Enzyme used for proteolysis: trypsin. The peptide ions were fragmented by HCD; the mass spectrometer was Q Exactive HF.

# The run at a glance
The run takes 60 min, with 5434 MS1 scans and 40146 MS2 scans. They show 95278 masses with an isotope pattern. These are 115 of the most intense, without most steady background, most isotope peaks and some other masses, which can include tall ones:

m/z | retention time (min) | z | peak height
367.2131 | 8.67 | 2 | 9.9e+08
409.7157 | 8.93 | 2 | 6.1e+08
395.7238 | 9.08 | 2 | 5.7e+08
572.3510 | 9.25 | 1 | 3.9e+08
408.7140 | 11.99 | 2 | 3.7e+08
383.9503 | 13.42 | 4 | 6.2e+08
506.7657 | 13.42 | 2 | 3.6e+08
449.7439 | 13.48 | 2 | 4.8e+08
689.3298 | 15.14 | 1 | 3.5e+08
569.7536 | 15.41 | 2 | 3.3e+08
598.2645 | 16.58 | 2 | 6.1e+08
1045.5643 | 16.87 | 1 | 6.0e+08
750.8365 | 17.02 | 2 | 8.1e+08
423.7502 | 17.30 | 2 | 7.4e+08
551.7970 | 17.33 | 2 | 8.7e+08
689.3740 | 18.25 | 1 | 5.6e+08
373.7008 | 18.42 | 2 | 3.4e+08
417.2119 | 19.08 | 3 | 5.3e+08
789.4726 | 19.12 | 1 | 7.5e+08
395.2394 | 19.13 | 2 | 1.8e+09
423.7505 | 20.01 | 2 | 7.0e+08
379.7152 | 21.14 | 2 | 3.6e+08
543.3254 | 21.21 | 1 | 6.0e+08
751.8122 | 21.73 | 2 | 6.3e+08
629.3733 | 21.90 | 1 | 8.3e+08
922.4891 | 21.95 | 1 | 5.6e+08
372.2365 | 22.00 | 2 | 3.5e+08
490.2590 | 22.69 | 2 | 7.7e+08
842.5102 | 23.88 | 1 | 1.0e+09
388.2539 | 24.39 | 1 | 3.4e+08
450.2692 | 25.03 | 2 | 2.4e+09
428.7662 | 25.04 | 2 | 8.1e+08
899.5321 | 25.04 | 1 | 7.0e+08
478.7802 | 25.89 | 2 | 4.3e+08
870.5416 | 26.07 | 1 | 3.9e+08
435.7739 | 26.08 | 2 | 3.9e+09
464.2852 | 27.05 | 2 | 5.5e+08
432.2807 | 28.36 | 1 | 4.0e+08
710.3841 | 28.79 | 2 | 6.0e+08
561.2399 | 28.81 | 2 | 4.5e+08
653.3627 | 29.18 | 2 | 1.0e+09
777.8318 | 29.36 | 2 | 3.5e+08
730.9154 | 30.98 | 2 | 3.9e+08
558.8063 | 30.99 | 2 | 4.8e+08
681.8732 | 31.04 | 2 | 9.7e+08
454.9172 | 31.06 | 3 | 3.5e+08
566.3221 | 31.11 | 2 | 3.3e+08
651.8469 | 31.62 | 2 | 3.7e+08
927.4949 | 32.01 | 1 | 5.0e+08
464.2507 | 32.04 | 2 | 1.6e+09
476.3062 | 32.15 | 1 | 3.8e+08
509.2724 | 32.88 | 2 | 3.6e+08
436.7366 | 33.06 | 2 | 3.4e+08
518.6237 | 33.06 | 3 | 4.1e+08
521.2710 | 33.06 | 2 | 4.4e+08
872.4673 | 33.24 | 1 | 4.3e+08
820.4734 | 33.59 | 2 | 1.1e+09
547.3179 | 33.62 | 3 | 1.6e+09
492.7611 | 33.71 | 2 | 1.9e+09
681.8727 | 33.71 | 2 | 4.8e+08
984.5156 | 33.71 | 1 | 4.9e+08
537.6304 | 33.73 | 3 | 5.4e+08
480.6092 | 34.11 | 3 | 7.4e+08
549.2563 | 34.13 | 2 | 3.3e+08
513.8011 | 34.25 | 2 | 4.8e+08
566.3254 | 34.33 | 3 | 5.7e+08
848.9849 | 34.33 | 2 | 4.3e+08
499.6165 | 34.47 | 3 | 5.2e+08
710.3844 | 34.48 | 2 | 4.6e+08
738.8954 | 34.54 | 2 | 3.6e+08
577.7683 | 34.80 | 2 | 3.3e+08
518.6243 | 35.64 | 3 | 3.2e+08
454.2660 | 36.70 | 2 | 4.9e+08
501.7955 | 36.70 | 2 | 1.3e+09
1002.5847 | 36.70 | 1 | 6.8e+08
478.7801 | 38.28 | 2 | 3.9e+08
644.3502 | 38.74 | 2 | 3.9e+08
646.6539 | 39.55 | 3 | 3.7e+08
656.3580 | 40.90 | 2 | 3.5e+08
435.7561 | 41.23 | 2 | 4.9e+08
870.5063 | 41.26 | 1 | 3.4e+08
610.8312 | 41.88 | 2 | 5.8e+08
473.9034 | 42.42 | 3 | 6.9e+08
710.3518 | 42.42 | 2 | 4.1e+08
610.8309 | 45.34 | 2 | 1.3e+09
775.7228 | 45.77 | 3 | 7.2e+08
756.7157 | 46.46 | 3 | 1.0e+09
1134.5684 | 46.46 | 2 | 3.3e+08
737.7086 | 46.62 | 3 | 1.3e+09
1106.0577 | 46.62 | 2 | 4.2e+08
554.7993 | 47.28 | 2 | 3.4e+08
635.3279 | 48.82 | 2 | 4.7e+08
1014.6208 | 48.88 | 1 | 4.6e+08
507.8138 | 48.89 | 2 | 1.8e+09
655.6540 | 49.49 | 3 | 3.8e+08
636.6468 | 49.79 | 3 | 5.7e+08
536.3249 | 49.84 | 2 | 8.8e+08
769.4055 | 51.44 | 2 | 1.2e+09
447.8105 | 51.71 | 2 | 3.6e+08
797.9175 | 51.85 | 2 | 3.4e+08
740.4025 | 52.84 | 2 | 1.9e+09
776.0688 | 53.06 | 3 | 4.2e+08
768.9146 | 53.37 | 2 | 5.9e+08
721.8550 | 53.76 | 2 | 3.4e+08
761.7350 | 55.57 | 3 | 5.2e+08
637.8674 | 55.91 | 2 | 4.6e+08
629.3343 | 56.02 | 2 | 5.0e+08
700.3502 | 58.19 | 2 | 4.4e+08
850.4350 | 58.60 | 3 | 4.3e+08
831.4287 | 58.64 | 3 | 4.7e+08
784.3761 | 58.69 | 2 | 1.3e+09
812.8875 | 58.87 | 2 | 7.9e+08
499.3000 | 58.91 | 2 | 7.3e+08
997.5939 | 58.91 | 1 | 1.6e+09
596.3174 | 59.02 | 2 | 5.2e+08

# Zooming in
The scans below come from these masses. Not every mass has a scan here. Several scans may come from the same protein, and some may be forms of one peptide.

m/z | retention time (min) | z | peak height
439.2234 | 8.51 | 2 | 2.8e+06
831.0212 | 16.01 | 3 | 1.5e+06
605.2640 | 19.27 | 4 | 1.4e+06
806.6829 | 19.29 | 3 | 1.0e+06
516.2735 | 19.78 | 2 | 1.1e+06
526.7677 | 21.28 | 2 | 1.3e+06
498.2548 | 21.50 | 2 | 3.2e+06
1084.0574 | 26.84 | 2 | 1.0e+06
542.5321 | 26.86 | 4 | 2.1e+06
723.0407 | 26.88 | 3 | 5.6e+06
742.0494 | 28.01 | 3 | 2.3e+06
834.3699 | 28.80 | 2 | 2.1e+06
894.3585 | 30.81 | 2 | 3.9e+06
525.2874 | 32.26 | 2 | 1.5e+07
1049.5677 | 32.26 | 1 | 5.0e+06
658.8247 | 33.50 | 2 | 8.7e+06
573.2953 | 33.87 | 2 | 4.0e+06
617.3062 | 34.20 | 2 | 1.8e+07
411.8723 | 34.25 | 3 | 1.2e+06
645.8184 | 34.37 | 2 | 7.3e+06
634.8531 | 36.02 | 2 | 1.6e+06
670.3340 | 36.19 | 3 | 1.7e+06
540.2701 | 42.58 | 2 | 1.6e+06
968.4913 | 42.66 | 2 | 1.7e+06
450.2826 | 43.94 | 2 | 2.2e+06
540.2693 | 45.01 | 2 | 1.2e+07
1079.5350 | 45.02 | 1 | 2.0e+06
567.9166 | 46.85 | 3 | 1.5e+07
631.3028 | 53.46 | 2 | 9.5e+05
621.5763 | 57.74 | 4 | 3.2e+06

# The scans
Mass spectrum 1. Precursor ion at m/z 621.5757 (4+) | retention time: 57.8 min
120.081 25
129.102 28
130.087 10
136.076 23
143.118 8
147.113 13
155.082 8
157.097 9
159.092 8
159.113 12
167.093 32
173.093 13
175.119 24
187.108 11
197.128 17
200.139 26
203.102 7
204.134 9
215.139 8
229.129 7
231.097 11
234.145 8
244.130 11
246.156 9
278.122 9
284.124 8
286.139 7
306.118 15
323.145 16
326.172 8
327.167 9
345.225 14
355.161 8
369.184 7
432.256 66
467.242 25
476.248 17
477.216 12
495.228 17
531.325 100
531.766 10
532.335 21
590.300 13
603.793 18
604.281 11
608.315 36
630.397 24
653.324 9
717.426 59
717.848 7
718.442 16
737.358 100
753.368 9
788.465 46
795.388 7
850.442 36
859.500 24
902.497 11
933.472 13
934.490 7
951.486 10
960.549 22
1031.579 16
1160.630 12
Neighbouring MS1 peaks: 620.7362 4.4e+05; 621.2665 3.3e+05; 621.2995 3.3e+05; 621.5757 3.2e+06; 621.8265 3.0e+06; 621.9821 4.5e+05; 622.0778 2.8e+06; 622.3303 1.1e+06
Sequence: H(+57.02)QATLELTESGVEATAASVVSVAR
ID confidence: 45%
Close rivals: (+57.02)-HQATLELTESGVEATAASVVSVAR (prob. 30%)
Same sequence; the site is what is uncertain.
Fragment assignments, assuming the first: 175.119 is y1; 246.156 is y2; 345.225 is y3; 432.256 is y4; 531.325 is y5; 630.397 is y6; 717.426 is y7; 788.465 is y8; 859.500 is y9; 960.549 is y10; 1031.579 is y11; 1160.630 is y12; 323.145 is b2; 495.228 is b4; 608.315 is b5; 737.358 is b6; 369.184 is b6^2+; 850.442 is b7; 951.486 is b8; 476.248 is b8^2+; 229.129 is y2-17; 306.118 is b2-17; 477.216 is b4-18; 590.300 is b5-18; 933.472 is b8-18; 467.242 is b8-18^2+; 531.766 is b9-18^2+; 603.793 is b11-18^2+; 604.281 is b11-17^2+; 653.324 is b12-18^2+; 717.848 is b13-18^2+; 753.368 is b14-18^2+; 167.093 is a1; 129.102 is internal-GV-28; 155.082 is internal-AT-18; 157.097 is internal-GV; 159.113 is internal-SV-28; 173.093 is internal-AT; 187.108 is internal-SV; 197.128 is internal-TL-18; 203.102 is internal-TE-28; 215.139 is internal-TL; 231.097 is internal-TE; 244.130 is internal-SGV; 286.139 is internal-GVE

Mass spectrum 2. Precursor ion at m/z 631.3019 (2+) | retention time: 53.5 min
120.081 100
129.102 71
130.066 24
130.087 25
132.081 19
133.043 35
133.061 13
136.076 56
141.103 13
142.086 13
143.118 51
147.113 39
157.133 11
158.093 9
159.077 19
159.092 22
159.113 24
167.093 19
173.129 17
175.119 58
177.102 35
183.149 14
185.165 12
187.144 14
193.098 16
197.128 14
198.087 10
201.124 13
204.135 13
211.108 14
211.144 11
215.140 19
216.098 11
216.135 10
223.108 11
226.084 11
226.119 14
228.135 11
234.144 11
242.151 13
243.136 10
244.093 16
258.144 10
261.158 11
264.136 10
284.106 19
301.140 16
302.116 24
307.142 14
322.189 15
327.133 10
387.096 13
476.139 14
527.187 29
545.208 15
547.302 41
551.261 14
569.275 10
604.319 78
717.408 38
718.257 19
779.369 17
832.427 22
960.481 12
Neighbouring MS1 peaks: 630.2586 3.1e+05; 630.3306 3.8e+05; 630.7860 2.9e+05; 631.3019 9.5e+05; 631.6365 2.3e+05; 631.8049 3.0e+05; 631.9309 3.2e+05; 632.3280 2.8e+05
Sequence: (+27.99)-LC(+57.02)QDLGPGAFR
ID confidence: 90%
Close rivals: none close
Fragment assignments: 175.119 is y1; 322.189 is y2; 547.302 is y5; 604.319 is y6; 717.408 is y7; 832.427 is y8; 960.481 is y9; 142.086 is b1; 302.116 is b2; 545.208 is b4; 158.093 is y1-17; 284.106 is b2-18; 527.187 is b4-18; 226.119 is internal-PGA; 120.081 is immonium F; 133.043 is immonium C(cam)

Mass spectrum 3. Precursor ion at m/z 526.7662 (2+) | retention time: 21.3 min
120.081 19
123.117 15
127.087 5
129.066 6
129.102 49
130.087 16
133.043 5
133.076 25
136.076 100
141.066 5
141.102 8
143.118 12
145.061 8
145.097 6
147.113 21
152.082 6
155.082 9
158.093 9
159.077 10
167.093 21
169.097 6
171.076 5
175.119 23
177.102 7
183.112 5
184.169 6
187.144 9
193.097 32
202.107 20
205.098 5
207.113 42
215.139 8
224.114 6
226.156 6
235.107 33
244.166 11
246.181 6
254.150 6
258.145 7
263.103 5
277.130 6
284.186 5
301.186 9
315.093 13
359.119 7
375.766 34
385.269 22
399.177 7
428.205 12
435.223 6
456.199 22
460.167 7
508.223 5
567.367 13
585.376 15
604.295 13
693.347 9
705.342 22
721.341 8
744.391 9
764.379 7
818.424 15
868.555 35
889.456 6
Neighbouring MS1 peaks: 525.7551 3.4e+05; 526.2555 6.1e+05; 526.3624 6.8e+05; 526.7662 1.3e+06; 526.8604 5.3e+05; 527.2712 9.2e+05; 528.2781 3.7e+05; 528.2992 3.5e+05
Sequence: YALTGD(+57.02)EVK
ID confidence: 45%
Close rivals: YALTGDE(+57.02)VK (prob. 30%)
Same sequence; the site is what is uncertain.
Fragment assignments, assuming the first: 147.113 is y1; 246.181 is y2; 604.295 is y5; 705.342 is y6; 818.424 is y7; 889.456 is y8; 235.107 is b2; 129.102 is y1-18; 130.087 is y1-17; 207.113 is a2; 359.119 is internal-GD(+57.02)E; 460.167 is internal-TGD(+57.02)E; 136.076 is immonium Y

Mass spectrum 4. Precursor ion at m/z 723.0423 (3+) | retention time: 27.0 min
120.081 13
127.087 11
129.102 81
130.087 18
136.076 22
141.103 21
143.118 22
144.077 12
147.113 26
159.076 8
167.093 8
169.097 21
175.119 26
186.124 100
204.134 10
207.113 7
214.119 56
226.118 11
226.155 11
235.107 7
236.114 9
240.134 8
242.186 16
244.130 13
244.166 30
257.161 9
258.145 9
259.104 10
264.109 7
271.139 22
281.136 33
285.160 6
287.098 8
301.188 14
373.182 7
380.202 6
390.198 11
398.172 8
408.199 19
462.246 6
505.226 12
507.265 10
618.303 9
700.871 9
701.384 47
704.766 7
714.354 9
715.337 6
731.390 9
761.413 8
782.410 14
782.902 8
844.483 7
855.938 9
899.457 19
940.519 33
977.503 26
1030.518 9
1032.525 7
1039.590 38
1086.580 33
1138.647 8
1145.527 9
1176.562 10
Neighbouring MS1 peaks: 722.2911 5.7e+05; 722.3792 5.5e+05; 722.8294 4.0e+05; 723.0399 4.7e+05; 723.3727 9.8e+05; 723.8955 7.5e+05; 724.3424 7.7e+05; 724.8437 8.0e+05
Sequence: NVGVSFYADKPEVTQEQKK
ID confidence: 99%
Close rivals: none close
Fragment assignments: 147.113 is y1; 761.413 is y6; 1086.580 is y9; 700.871 is y12^2+; 782.410 is y13^2+; 855.938 is y14^2+; 899.457 is y15^2+; 977.503 is y17^2+; 214.119 is b2; 271.139 is b3; 129.102 is y1-18; 130.087 is y1-17; 258.145 is y4-17^2+; 186.124 is a2; 226.118 is internal-GVS-18; 244.130 is internal-GVS; 398.172 is internal-SFY; 120.081 is immonium F; 136.076 is immonium Y

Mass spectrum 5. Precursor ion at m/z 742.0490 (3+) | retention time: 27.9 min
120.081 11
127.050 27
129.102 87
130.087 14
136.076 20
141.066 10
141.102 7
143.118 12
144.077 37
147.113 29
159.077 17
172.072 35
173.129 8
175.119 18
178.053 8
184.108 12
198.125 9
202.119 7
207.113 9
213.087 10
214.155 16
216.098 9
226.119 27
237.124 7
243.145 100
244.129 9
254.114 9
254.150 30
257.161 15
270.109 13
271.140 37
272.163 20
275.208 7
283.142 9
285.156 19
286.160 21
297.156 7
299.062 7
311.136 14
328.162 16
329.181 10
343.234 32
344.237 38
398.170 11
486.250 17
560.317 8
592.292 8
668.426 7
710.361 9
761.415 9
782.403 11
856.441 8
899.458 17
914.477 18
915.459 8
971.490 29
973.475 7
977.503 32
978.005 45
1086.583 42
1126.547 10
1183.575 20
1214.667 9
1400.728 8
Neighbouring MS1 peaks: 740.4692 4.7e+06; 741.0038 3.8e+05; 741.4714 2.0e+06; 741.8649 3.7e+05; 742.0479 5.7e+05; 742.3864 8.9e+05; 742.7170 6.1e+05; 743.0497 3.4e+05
Compared with scan 4, this peptide measures about 57.02 Da heavier. Shared peaks include that scan's y1, y6, y9, y13^2+, y15^2+ and y17^2+. Shifted by that mass: that scan's b2 to 271.140, b3 to 328.162.
Sequence: (+57.02)-NVGVSFYADKPEVTQEQKK
ID confidence: 70%
Close rivals: none close
Fragment assignments: 147.113 is y1; 275.208 is y2; 761.415 is y6; 1086.583 is y9; 1214.667 is y10; 1400.728 is y12; 782.403 is y13^2+; 899.458 is y15^2+; 977.503 is y17^2+; 172.072 is b1; 271.140 is b2; 328.162 is b3; 129.102 is y1-18; 130.087 is y1-17; 254.114 is b2-17; 311.136 is b3-17; 144.077 is a1; 243.145 is a2; 226.119 is internal-GVS-18; 244.129 is internal-GVS; 329.181 is internal-VTQ; 398.170 is internal-SFY; 120.081 is immonium F; 136.076 is immonium Y; 978.005 is y17^2+ iso1

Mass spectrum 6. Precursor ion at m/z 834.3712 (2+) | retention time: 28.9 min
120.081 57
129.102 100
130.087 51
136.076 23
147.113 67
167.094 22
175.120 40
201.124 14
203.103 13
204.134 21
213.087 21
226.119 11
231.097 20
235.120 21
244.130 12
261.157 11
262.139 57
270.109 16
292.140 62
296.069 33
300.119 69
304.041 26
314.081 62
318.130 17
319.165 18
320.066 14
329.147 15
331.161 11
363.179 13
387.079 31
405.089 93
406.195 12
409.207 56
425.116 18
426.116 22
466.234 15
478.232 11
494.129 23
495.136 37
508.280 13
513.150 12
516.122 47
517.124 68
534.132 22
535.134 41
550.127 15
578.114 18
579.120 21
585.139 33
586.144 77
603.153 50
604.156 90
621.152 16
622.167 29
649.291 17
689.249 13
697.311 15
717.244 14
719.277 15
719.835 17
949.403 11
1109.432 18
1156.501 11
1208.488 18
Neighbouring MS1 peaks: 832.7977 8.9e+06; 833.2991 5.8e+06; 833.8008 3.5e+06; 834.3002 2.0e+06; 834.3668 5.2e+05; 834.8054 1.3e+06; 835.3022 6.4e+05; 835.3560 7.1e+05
Sequence: TTGSIVC(+57.02)GQDGWSD(+57.02)K
ID confidence: 30%
Close rivals: none close
Fragment assignments: 147.113 is y1; 319.165 is y2; 406.195 is y3; 649.291 is y5; 949.403 is y8; 1109.432 is y9; 1208.488 is y10; 203.103 is b2; 129.102 is y1-18; 130.087 is y1-17; 329.147 is b4-18

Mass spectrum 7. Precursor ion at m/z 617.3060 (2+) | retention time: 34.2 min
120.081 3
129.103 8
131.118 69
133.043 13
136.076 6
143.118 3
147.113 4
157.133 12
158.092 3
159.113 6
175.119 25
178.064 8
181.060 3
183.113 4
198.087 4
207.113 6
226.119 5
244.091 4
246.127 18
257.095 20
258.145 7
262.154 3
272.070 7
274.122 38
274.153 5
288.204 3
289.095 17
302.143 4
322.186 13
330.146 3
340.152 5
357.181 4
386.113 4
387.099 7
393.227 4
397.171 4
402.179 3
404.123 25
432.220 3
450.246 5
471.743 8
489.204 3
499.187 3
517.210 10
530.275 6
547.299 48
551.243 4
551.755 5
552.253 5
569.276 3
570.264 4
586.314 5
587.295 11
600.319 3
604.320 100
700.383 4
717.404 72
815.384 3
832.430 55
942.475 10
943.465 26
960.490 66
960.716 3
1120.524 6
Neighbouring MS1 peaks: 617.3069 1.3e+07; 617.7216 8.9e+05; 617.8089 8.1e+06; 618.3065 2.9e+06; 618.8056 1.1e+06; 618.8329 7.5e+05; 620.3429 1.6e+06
Against scan 2, this peptide measures about 27.99 Da lighter. Shared peaks include scan 2's y1, y2, y5, y6, y7, y8 and y9. Shifted by that mass: that scan's b2 to 274.122, b4 to 517.210.
Sequence: LC(+57.02)QDLGPGAFR
ID confidence: 99%
Close rivals: none close
Fragment assignments: 175.119 is y1; 322.186 is y2; 393.227 is y3; 450.246 is y4; 547.299 is y5; 274.153 is y5^2+; 604.320 is y6; 717.404 is y7; 832.430 is y8; 960.490 is y9; 1120.524 is y10; 274.122 is b2; 402.179 is b3; 517.210 is b4; 158.092 is y1-17; 530.275 is y5-17; 587.295 is y6-17; 700.383 is y7-17; 942.475 is y9-18; 943.465 is y9-17; 471.743 is y9-18^2+; 551.755 is y10-18^2+; 552.253 is y10-17^2+; 246.127 is a2; 226.119 is internal-PGA; 244.091 is internal-QD; 289.095 is internal-C(+57.02)Q; 404.123 is internal-C(+57.02)QD; 120.081 is immonium F; 133.043 is immonium C(cam)

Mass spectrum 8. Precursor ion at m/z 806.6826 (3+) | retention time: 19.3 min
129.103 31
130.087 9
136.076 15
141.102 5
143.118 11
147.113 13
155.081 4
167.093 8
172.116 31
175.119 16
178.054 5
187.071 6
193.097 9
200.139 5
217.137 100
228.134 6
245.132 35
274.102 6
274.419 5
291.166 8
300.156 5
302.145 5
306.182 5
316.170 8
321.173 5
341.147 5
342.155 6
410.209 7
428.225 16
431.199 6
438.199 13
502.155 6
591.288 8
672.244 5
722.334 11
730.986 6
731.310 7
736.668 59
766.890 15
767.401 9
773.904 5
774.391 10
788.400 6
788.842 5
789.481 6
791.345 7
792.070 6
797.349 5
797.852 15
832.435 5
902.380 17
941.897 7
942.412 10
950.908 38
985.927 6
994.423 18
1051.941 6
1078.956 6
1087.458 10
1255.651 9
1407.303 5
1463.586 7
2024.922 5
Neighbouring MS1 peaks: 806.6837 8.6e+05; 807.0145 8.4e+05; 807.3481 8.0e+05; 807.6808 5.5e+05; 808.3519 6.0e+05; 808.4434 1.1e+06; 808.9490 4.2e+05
Sequence: MLADSPPQDHSC(+57.02)C(+57.02)SGALYHGSK
ID confidence: 99%
Close rivals: none close
Fragment assignments: 147.113 is y1; 291.166 is y3; 428.225 is y4; 591.288 is y5; 832.435 is y8; 902.380 is y16^2+; 950.908 is y17^2+; 994.423 is y18^2+; 1051.941 is y19^2+; 1087.458 is y20^2+; 245.132 is b2; 316.170 is b3; 431.199 is b4; 129.103 is y1-18; 130.087 is y1-17; 941.897 is y17-18^2+; 217.137 is a2; 187.071 is internal-AD; 274.102 is internal-ADS; 300.156 is internal-LAD; 341.147 is internal-PQD; 438.199 is internal-PPQD; 136.076 is immonium Y

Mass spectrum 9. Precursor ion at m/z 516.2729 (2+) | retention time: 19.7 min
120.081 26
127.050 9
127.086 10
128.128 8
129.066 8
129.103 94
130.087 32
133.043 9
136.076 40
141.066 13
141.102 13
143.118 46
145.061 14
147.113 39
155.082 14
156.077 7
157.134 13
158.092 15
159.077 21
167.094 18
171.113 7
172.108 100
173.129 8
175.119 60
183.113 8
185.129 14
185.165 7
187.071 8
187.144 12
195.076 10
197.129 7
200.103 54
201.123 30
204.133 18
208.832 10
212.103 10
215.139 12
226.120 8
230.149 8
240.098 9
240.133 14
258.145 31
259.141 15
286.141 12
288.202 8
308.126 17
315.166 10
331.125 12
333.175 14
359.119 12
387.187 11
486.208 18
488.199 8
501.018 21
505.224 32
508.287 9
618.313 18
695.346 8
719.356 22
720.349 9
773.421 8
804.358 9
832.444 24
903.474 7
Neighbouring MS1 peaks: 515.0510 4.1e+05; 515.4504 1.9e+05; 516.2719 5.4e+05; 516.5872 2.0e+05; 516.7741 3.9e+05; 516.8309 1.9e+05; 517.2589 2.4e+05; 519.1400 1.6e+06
Sequence: QALEEKE(+57.02)K
ID confidence: 60%
Close rivals: QALEGGLDTK (prob. 5%)
Another sequence also explains some of the peaks.
Fragment assignments, assuming the first: 147.113 is y1; 333.175 is y2; 719.356 is y5; 832.444 is y6; 903.474 is y7; 200.103 is b2; 129.103 is y1-18; 130.087 is y1-17; 315.166 is y2-18; 172.108 is a2; 387.187 is internal-EEK

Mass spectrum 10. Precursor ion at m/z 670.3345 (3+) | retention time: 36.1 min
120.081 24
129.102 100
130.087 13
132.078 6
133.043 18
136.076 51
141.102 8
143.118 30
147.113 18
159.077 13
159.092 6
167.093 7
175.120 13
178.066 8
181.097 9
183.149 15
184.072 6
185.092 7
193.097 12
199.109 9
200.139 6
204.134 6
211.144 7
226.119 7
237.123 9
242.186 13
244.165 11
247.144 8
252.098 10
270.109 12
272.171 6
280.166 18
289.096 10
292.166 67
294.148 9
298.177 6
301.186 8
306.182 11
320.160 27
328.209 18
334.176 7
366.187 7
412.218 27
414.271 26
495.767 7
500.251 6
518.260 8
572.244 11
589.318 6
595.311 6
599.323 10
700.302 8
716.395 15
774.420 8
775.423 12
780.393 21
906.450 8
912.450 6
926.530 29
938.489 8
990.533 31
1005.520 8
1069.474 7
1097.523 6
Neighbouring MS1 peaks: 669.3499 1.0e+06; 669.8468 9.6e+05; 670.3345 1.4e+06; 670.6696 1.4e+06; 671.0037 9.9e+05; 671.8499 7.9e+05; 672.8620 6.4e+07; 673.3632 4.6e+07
Sequence: (+57.02)-VYPTVNC(+57.02)QPLGQTSLM(+15.99)K
ID confidence: 35%
Close rivals: none close
Fragment assignments: 147.113 is y1; 294.148 is y2; 595.311 is y5; 780.393 is y7; 990.533 is y9; 495.767 is y9^2+; 320.160 is b2; 518.260 is b4; 130.087 is y1-17; 716.395 is y7-64; 926.530 is y9-64; 500.251 is b4-18; 599.323 is b5-18; 129.102 is a1; 292.166 is a2; 181.097 is internal-PT-18; 183.149 is internal-PL-28; 199.109 is internal-PT; 211.144 is internal-PL; 226.119 is internal-QP; 280.166 is internal-PTV-18; 289.096 is internal-C(+57.02)Q; 298.177 is internal-PTV; 412.218 is internal-PTVN; 133.043 is immonium C(cam); 136.076 is immonium Y

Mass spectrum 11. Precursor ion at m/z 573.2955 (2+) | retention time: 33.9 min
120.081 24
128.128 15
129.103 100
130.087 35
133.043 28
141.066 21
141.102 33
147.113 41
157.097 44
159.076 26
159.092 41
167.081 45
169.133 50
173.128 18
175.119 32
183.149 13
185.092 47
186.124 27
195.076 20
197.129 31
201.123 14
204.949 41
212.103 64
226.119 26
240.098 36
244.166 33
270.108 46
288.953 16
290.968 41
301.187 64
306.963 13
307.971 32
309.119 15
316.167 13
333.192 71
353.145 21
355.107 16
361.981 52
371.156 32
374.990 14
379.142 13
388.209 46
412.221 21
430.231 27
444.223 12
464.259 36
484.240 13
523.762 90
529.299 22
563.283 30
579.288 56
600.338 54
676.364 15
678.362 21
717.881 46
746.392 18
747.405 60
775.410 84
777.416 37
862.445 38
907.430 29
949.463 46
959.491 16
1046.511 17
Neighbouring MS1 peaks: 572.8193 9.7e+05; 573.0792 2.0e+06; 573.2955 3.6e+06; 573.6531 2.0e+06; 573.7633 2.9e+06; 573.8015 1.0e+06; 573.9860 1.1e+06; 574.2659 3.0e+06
Sequence: VPD(+57.02)TITEWK
ID confidence: 90%
Close rivals: none close
Fragment assignments: 147.113 is y1; 333.192 is y2; 563.283 is y4; 676.364 is y5; 777.416 is y6; 949.463 is y7; 1046.511 is y8; 523.762 is y8^2+; 197.129 is b2; 129.103 is y1-18; 130.087 is y1-17; 316.167 is y2-17; 444.223 is y3-18; 169.133 is a2; 353.145 is internal-PD(+57.02)T-18; 371.156 is internal-PD(+57.02)T; 484.240 is internal-PD(+57.02)TI; 159.092 is immonium W

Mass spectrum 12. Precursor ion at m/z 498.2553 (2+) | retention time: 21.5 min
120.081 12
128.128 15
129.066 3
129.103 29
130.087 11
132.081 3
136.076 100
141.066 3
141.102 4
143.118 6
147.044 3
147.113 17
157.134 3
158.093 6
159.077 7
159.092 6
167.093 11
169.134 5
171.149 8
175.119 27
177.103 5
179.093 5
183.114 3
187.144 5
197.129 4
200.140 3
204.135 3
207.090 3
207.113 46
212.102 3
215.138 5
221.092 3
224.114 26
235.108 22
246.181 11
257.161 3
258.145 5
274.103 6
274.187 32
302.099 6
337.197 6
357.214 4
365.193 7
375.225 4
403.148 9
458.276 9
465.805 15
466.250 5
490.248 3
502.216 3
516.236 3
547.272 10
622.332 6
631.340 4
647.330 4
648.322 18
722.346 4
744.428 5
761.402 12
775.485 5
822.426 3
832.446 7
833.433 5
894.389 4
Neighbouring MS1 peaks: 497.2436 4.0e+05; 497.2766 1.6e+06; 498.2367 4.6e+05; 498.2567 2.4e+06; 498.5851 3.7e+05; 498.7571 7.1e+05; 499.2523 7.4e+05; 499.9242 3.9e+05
Sequence: YALTGDEVK
ID confidence: 99%
Close rivals: none close
Fragment assignments: 147.113 is y1; 246.181 is y2; 375.225 is y3; 490.248 is y4; 547.272 is y5; 648.322 is y6; 761.402 is y7; 832.446 is y8; 235.108 is b2; 129.103 is y1-18; 130.087 is y1-17; 357.214 is y3-18; 207.113 is a2; 141.066 is internal-TG-18; 159.077 is internal-TG; 187.144 is internal-LT-28; 197.129 is internal-LT-18; 215.138 is internal-LT; 274.103 is internal-TGD; 302.099 is internal-GDE; 403.148 is internal-TGDE; 136.076 is immonium Y

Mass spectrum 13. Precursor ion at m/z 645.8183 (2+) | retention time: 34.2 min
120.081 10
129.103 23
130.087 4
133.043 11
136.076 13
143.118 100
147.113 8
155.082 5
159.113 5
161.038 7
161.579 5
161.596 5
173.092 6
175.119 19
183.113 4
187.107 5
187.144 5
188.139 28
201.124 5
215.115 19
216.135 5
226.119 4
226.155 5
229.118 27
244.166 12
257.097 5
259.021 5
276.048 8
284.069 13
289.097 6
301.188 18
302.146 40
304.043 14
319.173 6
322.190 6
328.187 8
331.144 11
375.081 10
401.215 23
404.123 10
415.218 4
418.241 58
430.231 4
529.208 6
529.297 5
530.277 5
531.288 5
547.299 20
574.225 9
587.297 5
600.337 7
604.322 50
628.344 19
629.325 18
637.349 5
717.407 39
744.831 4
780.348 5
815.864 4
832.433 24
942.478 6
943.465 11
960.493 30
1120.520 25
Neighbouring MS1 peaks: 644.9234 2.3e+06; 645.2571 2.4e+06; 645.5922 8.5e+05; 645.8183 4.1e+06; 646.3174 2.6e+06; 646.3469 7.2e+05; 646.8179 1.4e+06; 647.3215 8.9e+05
Compared with scan 7, the neutral mass is about 57.02 Da heavier. Recurring here: that scan's y1, y2, y5, y6, y7, y8, y9 and y10. Shifted by that mass: scan 7's b2 to 331.144, b4 to 574.225.
Sequence: (+57.02)-LC(+57.02)QDLGPGAFR
ID confidence: 85%
Close rivals: none close
Fragment assignments: 175.119 is y1; 322.190 is y2; 547.299 is y5; 604.322 is y6; 717.407 is y7; 832.433 is y8; 960.493 is y9; 1120.520 is y10; 331.144 is b2; 574.225 is b4; 530.277 is y5-17; 587.297 is y6-17; 942.478 is y9-18; 943.465 is y9-17; 143.118 is a1; 155.082 is internal-GP; 201.124 is internal-DL-28; 226.119 is internal-PGA; 229.118 is internal-DL; 289.097 is internal-C(+57.02)Q; 404.123 is internal-C(+57.02)QD; 120.081 is immonium F; 133.043 is immonium C(cam)

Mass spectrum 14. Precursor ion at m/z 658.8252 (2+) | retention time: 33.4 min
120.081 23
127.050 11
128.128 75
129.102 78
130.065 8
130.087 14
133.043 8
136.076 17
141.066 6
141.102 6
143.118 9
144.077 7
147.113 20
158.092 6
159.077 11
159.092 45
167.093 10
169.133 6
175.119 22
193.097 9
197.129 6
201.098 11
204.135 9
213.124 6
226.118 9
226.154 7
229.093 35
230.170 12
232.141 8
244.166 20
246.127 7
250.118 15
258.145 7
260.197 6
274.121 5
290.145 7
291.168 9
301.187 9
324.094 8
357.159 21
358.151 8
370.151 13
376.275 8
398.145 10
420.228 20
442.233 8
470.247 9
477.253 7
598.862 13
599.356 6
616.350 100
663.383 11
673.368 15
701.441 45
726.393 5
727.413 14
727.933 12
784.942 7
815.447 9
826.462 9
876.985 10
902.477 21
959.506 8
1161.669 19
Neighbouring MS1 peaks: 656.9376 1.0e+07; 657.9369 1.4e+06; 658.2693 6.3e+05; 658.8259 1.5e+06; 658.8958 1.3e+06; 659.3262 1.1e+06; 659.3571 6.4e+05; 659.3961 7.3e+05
Sequence: (+57.02)-NGWSAQPVC(+57.02)IK
ID confidence: 65%
Close rivals: none close
Fragment assignments: 147.113 is y1; 260.197 is y2; 420.228 is y3; 616.350 is y5; 815.447 is y7; 902.477 is y8; 229.093 is b2; 129.102 is y1-18; 130.087 is y1-17; 398.145 is b3-17; 144.077 is a1; 201.098 is a2; 357.159 is internal-PVC(+57.02); 470.247 is internal-PVC(+57.02)I; 133.043 is immonium C(cam); 159.092 is immonium W

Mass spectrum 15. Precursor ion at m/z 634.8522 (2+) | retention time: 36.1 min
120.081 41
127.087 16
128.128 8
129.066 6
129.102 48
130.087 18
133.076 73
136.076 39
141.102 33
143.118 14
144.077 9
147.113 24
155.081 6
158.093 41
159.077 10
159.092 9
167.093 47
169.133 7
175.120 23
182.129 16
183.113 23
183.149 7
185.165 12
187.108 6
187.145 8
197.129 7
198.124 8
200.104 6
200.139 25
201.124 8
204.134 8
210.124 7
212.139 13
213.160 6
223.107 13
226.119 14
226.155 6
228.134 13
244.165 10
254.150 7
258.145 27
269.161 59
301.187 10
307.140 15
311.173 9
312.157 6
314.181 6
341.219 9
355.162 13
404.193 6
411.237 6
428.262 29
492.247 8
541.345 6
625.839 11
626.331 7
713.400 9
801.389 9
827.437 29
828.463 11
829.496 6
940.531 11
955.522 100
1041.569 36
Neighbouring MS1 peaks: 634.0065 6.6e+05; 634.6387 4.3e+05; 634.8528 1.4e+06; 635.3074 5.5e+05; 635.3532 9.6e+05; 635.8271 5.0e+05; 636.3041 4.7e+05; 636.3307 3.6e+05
Sequence: QVTIND(+57.02)LPVGR
ID confidence: 90%
Close rivals: none close
Fragment assignments: 175.120 is y1; 428.262 is y4; 541.345 is y5; 713.400 is y6; 827.437 is y7; 1041.569 is y9; 228.134 is b2; 158.093 is y1-17; 314.181 is y3-17; 411.237 is y4-17; 210.124 is b2-18; 311.173 is b3-18; 312.157 is b3-17; 200.139 is a2; 301.187 is a3; 254.150 is internal-PVG

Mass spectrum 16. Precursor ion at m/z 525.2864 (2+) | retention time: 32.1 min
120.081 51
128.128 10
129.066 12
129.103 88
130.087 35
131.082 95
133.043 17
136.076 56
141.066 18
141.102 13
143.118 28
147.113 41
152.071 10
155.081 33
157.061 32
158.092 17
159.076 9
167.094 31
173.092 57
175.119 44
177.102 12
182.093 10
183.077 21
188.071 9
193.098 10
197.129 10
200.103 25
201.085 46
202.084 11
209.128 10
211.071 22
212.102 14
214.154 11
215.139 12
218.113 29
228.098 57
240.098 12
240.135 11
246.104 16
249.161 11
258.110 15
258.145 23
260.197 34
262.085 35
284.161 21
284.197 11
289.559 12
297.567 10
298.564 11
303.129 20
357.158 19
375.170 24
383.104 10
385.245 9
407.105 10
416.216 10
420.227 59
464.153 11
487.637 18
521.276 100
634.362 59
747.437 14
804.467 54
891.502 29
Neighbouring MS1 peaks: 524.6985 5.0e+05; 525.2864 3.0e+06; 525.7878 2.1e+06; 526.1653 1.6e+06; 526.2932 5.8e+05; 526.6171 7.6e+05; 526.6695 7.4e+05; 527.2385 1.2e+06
Sequence: (+57.02)-TSGLITC(+57.02)LK
ID confidence: 90%
Close rivals: none close
Fragment assignments: 147.113 is y1; 260.197 is y2; 420.227 is y3; 521.276 is y4; 634.362 is y5; 747.437 is y6; 804.467 is y7; 891.502 is y8; 159.076 is b1; 246.104 is b2; 303.129 is b3; 416.216 is b4; 129.103 is y1-18; 130.087 is y1-17; 228.098 is b2-18; 131.082 is a1; 218.113 is a2; 240.135 is internal-SGL-18; 258.145 is internal-SGL; 284.197 is internal-GLI; 357.158 is internal-ITC(+57.02)-18; 375.170 is internal-ITC(+57.02); 385.245 is internal-GLIT; 133.043 is immonium C(cam)

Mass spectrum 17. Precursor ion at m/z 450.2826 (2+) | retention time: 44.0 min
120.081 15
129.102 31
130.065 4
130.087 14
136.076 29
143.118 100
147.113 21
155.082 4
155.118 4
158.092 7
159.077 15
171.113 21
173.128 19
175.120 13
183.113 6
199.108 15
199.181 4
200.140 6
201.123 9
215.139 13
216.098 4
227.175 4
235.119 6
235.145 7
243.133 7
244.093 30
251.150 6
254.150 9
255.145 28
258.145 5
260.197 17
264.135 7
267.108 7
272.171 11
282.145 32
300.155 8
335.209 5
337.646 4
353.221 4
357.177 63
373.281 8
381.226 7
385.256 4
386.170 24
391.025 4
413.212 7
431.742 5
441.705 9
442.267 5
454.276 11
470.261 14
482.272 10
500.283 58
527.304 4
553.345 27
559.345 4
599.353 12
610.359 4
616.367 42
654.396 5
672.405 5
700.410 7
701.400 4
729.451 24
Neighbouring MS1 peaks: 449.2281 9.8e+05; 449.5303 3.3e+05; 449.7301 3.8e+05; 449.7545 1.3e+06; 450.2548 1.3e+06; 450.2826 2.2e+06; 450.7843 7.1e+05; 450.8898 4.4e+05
Sequence: GLIGE(+57.02)IIK
ID confidence: 75%
Close rivals: none close
Fragment assignments: 147.113 is y1; 260.197 is y2; 373.281 is y3; 559.345 is y4; 616.367 is y5; 729.451 is y6; 171.113 is b2; 129.102 is y1-18; 130.087 is y1-17; 143.118 is a2; 357.177 is internal-IGE(+57.02); 470.261 is internal-LIGE(+57.02)

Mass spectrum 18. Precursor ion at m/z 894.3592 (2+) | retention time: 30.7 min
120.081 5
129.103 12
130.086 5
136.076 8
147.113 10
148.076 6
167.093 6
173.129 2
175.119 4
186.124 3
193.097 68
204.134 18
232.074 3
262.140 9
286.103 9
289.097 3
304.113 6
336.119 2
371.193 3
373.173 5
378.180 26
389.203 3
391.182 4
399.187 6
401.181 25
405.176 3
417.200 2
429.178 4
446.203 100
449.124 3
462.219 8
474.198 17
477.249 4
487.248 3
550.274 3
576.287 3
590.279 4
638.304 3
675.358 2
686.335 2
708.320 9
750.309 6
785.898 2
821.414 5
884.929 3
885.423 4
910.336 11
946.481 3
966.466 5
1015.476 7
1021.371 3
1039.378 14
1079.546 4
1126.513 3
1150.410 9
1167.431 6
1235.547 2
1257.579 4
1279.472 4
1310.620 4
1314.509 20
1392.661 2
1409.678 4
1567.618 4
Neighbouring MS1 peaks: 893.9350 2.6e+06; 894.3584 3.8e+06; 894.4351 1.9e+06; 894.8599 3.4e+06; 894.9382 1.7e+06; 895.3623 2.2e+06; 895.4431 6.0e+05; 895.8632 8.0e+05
Sequence: (+57.02)-YDGC(+57.02)C(+57.02)EGDVVQC(+57.02)IR
ID confidence: 70%
Close rivals: none close
Fragment assignments: 175.119 is y1; 576.287 is y4; 675.358 is y5; 946.481 is y8; 1235.547 is y10; 1567.618 is y13; 336.119 is b2; 193.097 is a1; 136.076 is immonium Y

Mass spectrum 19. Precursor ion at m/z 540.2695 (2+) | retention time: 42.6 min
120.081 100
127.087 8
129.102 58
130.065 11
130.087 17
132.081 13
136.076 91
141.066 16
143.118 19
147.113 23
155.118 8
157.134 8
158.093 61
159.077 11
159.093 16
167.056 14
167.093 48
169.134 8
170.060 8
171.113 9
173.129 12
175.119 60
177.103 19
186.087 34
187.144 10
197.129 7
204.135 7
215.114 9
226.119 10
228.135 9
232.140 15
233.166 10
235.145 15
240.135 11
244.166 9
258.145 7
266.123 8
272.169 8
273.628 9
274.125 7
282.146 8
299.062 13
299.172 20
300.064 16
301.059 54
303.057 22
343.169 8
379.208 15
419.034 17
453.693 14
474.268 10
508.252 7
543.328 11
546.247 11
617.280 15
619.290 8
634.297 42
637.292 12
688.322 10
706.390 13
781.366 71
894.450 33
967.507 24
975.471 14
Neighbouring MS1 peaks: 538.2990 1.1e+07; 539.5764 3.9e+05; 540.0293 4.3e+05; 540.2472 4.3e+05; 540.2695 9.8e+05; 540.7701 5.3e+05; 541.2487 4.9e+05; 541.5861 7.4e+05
Sequence: NALFC(+57.02)LE(+57.02)R
ID confidence: 70%
Close rivals: none close
Fragment assignments: 175.119 is y1; 474.268 is y3; 634.297 is y4; 781.366 is y5; 894.450 is y6; 186.087 is b2; 299.172 is b3; 343.169 is y2-18; 282.146 is b3-17; 158.093 is a2; 120.081 is immonium F

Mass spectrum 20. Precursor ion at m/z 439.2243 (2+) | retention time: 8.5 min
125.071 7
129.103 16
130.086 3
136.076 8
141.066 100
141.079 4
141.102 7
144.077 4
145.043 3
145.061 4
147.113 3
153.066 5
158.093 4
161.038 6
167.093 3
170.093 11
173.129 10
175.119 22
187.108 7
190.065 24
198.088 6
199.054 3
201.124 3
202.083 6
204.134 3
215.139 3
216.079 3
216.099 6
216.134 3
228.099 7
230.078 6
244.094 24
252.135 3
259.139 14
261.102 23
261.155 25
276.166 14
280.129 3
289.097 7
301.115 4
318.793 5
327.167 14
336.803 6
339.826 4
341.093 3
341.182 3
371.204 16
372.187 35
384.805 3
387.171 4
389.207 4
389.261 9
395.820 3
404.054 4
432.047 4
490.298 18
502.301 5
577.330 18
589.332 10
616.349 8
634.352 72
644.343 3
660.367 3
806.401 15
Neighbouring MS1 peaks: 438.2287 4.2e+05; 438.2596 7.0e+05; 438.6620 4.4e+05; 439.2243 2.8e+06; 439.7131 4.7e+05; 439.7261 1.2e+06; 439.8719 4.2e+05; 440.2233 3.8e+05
Sequence: AD(+57.02)GSTITR
ID confidence: 85%
Close rivals: none close
Fragment assignments: 175.119 is y1; 276.166 is y2; 490.298 is y4; 577.330 is y5; 634.352 is y6; 806.401 is y7; 244.094 is b2; 301.115 is b3; 158.093 is y1-17; 259.139 is y2-17; 216.099 is a2

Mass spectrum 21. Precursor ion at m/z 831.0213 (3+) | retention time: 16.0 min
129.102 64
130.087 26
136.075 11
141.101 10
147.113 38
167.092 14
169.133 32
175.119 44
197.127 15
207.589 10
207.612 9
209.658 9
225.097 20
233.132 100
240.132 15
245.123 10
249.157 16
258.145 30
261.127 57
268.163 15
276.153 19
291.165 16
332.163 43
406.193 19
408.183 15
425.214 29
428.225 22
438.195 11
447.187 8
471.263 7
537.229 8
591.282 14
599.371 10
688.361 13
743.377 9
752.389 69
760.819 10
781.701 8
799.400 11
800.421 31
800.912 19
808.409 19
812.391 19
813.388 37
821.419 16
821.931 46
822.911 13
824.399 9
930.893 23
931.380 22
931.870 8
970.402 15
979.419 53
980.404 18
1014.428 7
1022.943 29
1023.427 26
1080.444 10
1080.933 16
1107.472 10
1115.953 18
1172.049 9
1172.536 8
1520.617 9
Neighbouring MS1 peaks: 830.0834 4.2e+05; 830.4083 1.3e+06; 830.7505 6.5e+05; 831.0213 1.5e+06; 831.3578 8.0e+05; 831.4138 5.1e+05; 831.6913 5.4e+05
Sequence: M(+15.99)LADSPPQDH(+57.02)SC(+57.02)C(+57.02)SGALYHGSK
ID confidence: 35%
Close rivals: none close
Fragment assignments: 147.113 is y1; 291.165 is y3; 428.225 is y4; 591.282 is y5; 1520.617 is y13; 760.819 is y13^2+; 930.893 is y16^2+; 979.419 is y17^2+; 1022.943 is y18^2+; 1080.444 is y19^2+; 1115.953 is y20^2+; 261.127 is b2; 332.163 is b3; 447.187 is b4; 129.102 is y1-18; 130.087 is y1-17; 970.402 is y17-18^2+; 1014.428 is y18-17^2+; 1107.472 is y20-17^2+; 197.127 is b2-64; 268.163 is b3-64; 1023.427 is b18-18^2+; 233.132 is a2; 438.195 is internal-PPQD; 136.075 is immonium Y

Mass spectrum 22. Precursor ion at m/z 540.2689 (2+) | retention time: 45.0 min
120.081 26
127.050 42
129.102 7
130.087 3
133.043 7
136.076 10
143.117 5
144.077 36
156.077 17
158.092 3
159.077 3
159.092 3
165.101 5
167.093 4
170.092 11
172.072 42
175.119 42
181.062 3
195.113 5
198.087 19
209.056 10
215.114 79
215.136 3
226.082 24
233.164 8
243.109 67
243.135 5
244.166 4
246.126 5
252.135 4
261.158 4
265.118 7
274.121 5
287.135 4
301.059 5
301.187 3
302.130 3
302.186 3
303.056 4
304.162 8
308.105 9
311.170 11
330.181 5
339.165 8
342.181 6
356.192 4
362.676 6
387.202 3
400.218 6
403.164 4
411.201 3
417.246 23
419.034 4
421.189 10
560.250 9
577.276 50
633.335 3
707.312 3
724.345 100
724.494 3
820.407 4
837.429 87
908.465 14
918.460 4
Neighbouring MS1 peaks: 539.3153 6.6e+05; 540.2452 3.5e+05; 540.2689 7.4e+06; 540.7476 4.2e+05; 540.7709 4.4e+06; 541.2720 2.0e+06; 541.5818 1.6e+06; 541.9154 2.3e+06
Sequence: (+57.02)-NALFC(+57.02)LER
ID confidence: 85%
Close rivals: none close
Fragment assignments: 175.119 is y1; 304.162 is y2; 417.246 is y3; 577.276 is y4; 724.345 is y5; 362.676 is y5^2+; 837.429 is y6; 908.465 is y7; 172.072 is b1; 243.109 is b2; 356.192 is b3; 158.092 is y1-17; 287.135 is y2-17; 400.218 is y3-17; 560.250 is y4-17; 707.312 is y5-17; 820.407 is y6-17; 226.082 is b2-17; 339.165 is b3-17; 144.077 is a1; 215.114 is a2; 233.164 is internal-LF-28; 243.135 is internal-LE; 246.126 is internal-C(+57.02)L-28; 261.158 is internal-LF; 274.121 is internal-C(+57.02)L; 308.105 is internal-FC(+57.02); 403.164 is internal-C(+57.02)LE; 421.189 is internal-LFC(+57.02); 120.081 is immonium F; 133.043 is immonium C(cam)

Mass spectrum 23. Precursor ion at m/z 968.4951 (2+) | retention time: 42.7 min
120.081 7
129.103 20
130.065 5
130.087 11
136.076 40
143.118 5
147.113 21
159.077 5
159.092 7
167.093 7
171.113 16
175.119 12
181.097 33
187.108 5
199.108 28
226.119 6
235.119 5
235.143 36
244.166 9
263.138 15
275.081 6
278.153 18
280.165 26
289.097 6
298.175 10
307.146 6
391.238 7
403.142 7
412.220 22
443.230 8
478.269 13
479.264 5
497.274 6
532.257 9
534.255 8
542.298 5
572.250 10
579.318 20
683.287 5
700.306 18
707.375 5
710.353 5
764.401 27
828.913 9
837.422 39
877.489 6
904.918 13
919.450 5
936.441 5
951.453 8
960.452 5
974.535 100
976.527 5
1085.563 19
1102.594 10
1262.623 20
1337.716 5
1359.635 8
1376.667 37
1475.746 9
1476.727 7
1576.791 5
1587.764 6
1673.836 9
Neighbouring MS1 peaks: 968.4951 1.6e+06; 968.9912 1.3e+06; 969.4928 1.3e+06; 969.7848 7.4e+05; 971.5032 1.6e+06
Sequence: VYPTVNC(+57.02)QPLGQTSLMK
ID confidence: 90%
Close rivals: none close
Fragment assignments: 147.113 is y1; 278.153 is y2; 391.238 is y3; 478.269 is y4; 579.318 is y5; 707.375 is y6; 764.401 is y7; 877.489 is y8; 974.535 is y9; 1102.594 is y10; 1262.623 is y11; 1376.667 is y12; 1475.746 is y13; 1576.791 is y14; 1673.836 is y15; 837.422 is y15^2+; 263.138 is b2; 129.103 is y1-18; 130.087 is y1-17; 479.264 is y9-17^2+; 1085.563 is y10-17; 1359.635 is y12-17; 828.913 is y15-17^2+; 443.230 is b4-18; 542.298 is b5-18; 235.143 is a2; 143.118 is internal-LG-28; 171.113 is internal-LG; 181.097 is internal-PT-18; 199.108 is internal-PT; 226.119 is internal-QP; 275.081 is internal-NC(+57.02); 280.165 is internal-PTV-18; 289.097 is internal-C(+57.02)Q; 298.175 is internal-PTV; 403.142 is internal-NC(+57.02)Q; 412.220 is internal-PTVN; 497.274 is internal-PLGQT; 572.250 is internal-PTVNC(+57.02); 700.306 is internal-PTVNC(+57.02)Q; 136.076 is immonium Y

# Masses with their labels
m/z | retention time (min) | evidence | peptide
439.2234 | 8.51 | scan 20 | AD(+57.02)GSTITR
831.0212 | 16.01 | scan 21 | M(+15.99)LADSPPQDH(+57.02)SC(+57.02)C(+57.02)SGALYHGSK (only a guess)
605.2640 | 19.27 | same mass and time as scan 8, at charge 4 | MLADSPPQDHSC(+57.02)C(+57.02)SGALYHGSK
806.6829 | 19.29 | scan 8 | MLADSPPQDHSC(+57.02)C(+57.02)SGALYHGSK
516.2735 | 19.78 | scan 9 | QALEEKE(+57.02)K (uncertain)
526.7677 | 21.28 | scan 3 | YALTGD(+57.02)EVK (only a guess)
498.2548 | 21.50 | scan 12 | YALTGDEVK
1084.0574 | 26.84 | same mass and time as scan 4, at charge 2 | NVGVSFYADKPEVTQEQKK
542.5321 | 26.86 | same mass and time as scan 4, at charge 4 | NVGVSFYADKPEVTQEQKK
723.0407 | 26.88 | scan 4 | NVGVSFYADKPEVTQEQKK
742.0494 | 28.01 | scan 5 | (+57.02)-NVGVSFYADKPEVTQEQKK (uncertain)
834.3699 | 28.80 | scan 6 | TTGSIVC(+57.02)GQDGWSD(+57.02)K (only a guess)
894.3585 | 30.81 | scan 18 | (+57.02)-YDGC(+57.02)C(+57.02)EGDVVQC(+57.02)IR (uncertain)
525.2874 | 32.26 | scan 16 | (+57.02)-TSGLITC(+57.02)LK
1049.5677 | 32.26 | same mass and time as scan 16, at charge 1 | (+57.02)-TSGLITC(+57.02)LK
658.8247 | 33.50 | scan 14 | (+57.02)-NGWSAQPVC(+57.02)IK (uncertain)
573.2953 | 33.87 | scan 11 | VPD(+57.02)TITEWK
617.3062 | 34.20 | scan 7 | LC(+57.02)QDLGPGAFR
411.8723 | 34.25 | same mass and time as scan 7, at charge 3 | LC(+57.02)QDLGPGAFR
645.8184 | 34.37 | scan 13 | (+57.02)-LC(+57.02)QDLGPGAFR
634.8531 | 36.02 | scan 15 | QVTIND(+57.02)LPVGR
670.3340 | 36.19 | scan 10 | (+57.02)-VYPTVNC(+57.02)QPLGQTSLM(+15.99)K (only a guess)
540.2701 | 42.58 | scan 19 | NALFC(+57.02)LE(+57.02)R (uncertain)
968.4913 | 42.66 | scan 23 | VYPTVNC(+57.02)QPLGQTSLMK
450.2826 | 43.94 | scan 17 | GLIGE(+57.02)IIK (uncertain)
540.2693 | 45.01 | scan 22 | (+57.02)-NALFC(+57.02)LER
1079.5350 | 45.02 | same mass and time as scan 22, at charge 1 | (+57.02)-NALFC(+57.02)LER
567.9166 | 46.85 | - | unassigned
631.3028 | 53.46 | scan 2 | (+27.99)-LC(+57.02)QDLGPGAFR
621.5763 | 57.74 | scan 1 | H(+57.02)QATLELTESGVEATAASVVSVAR (only a guess)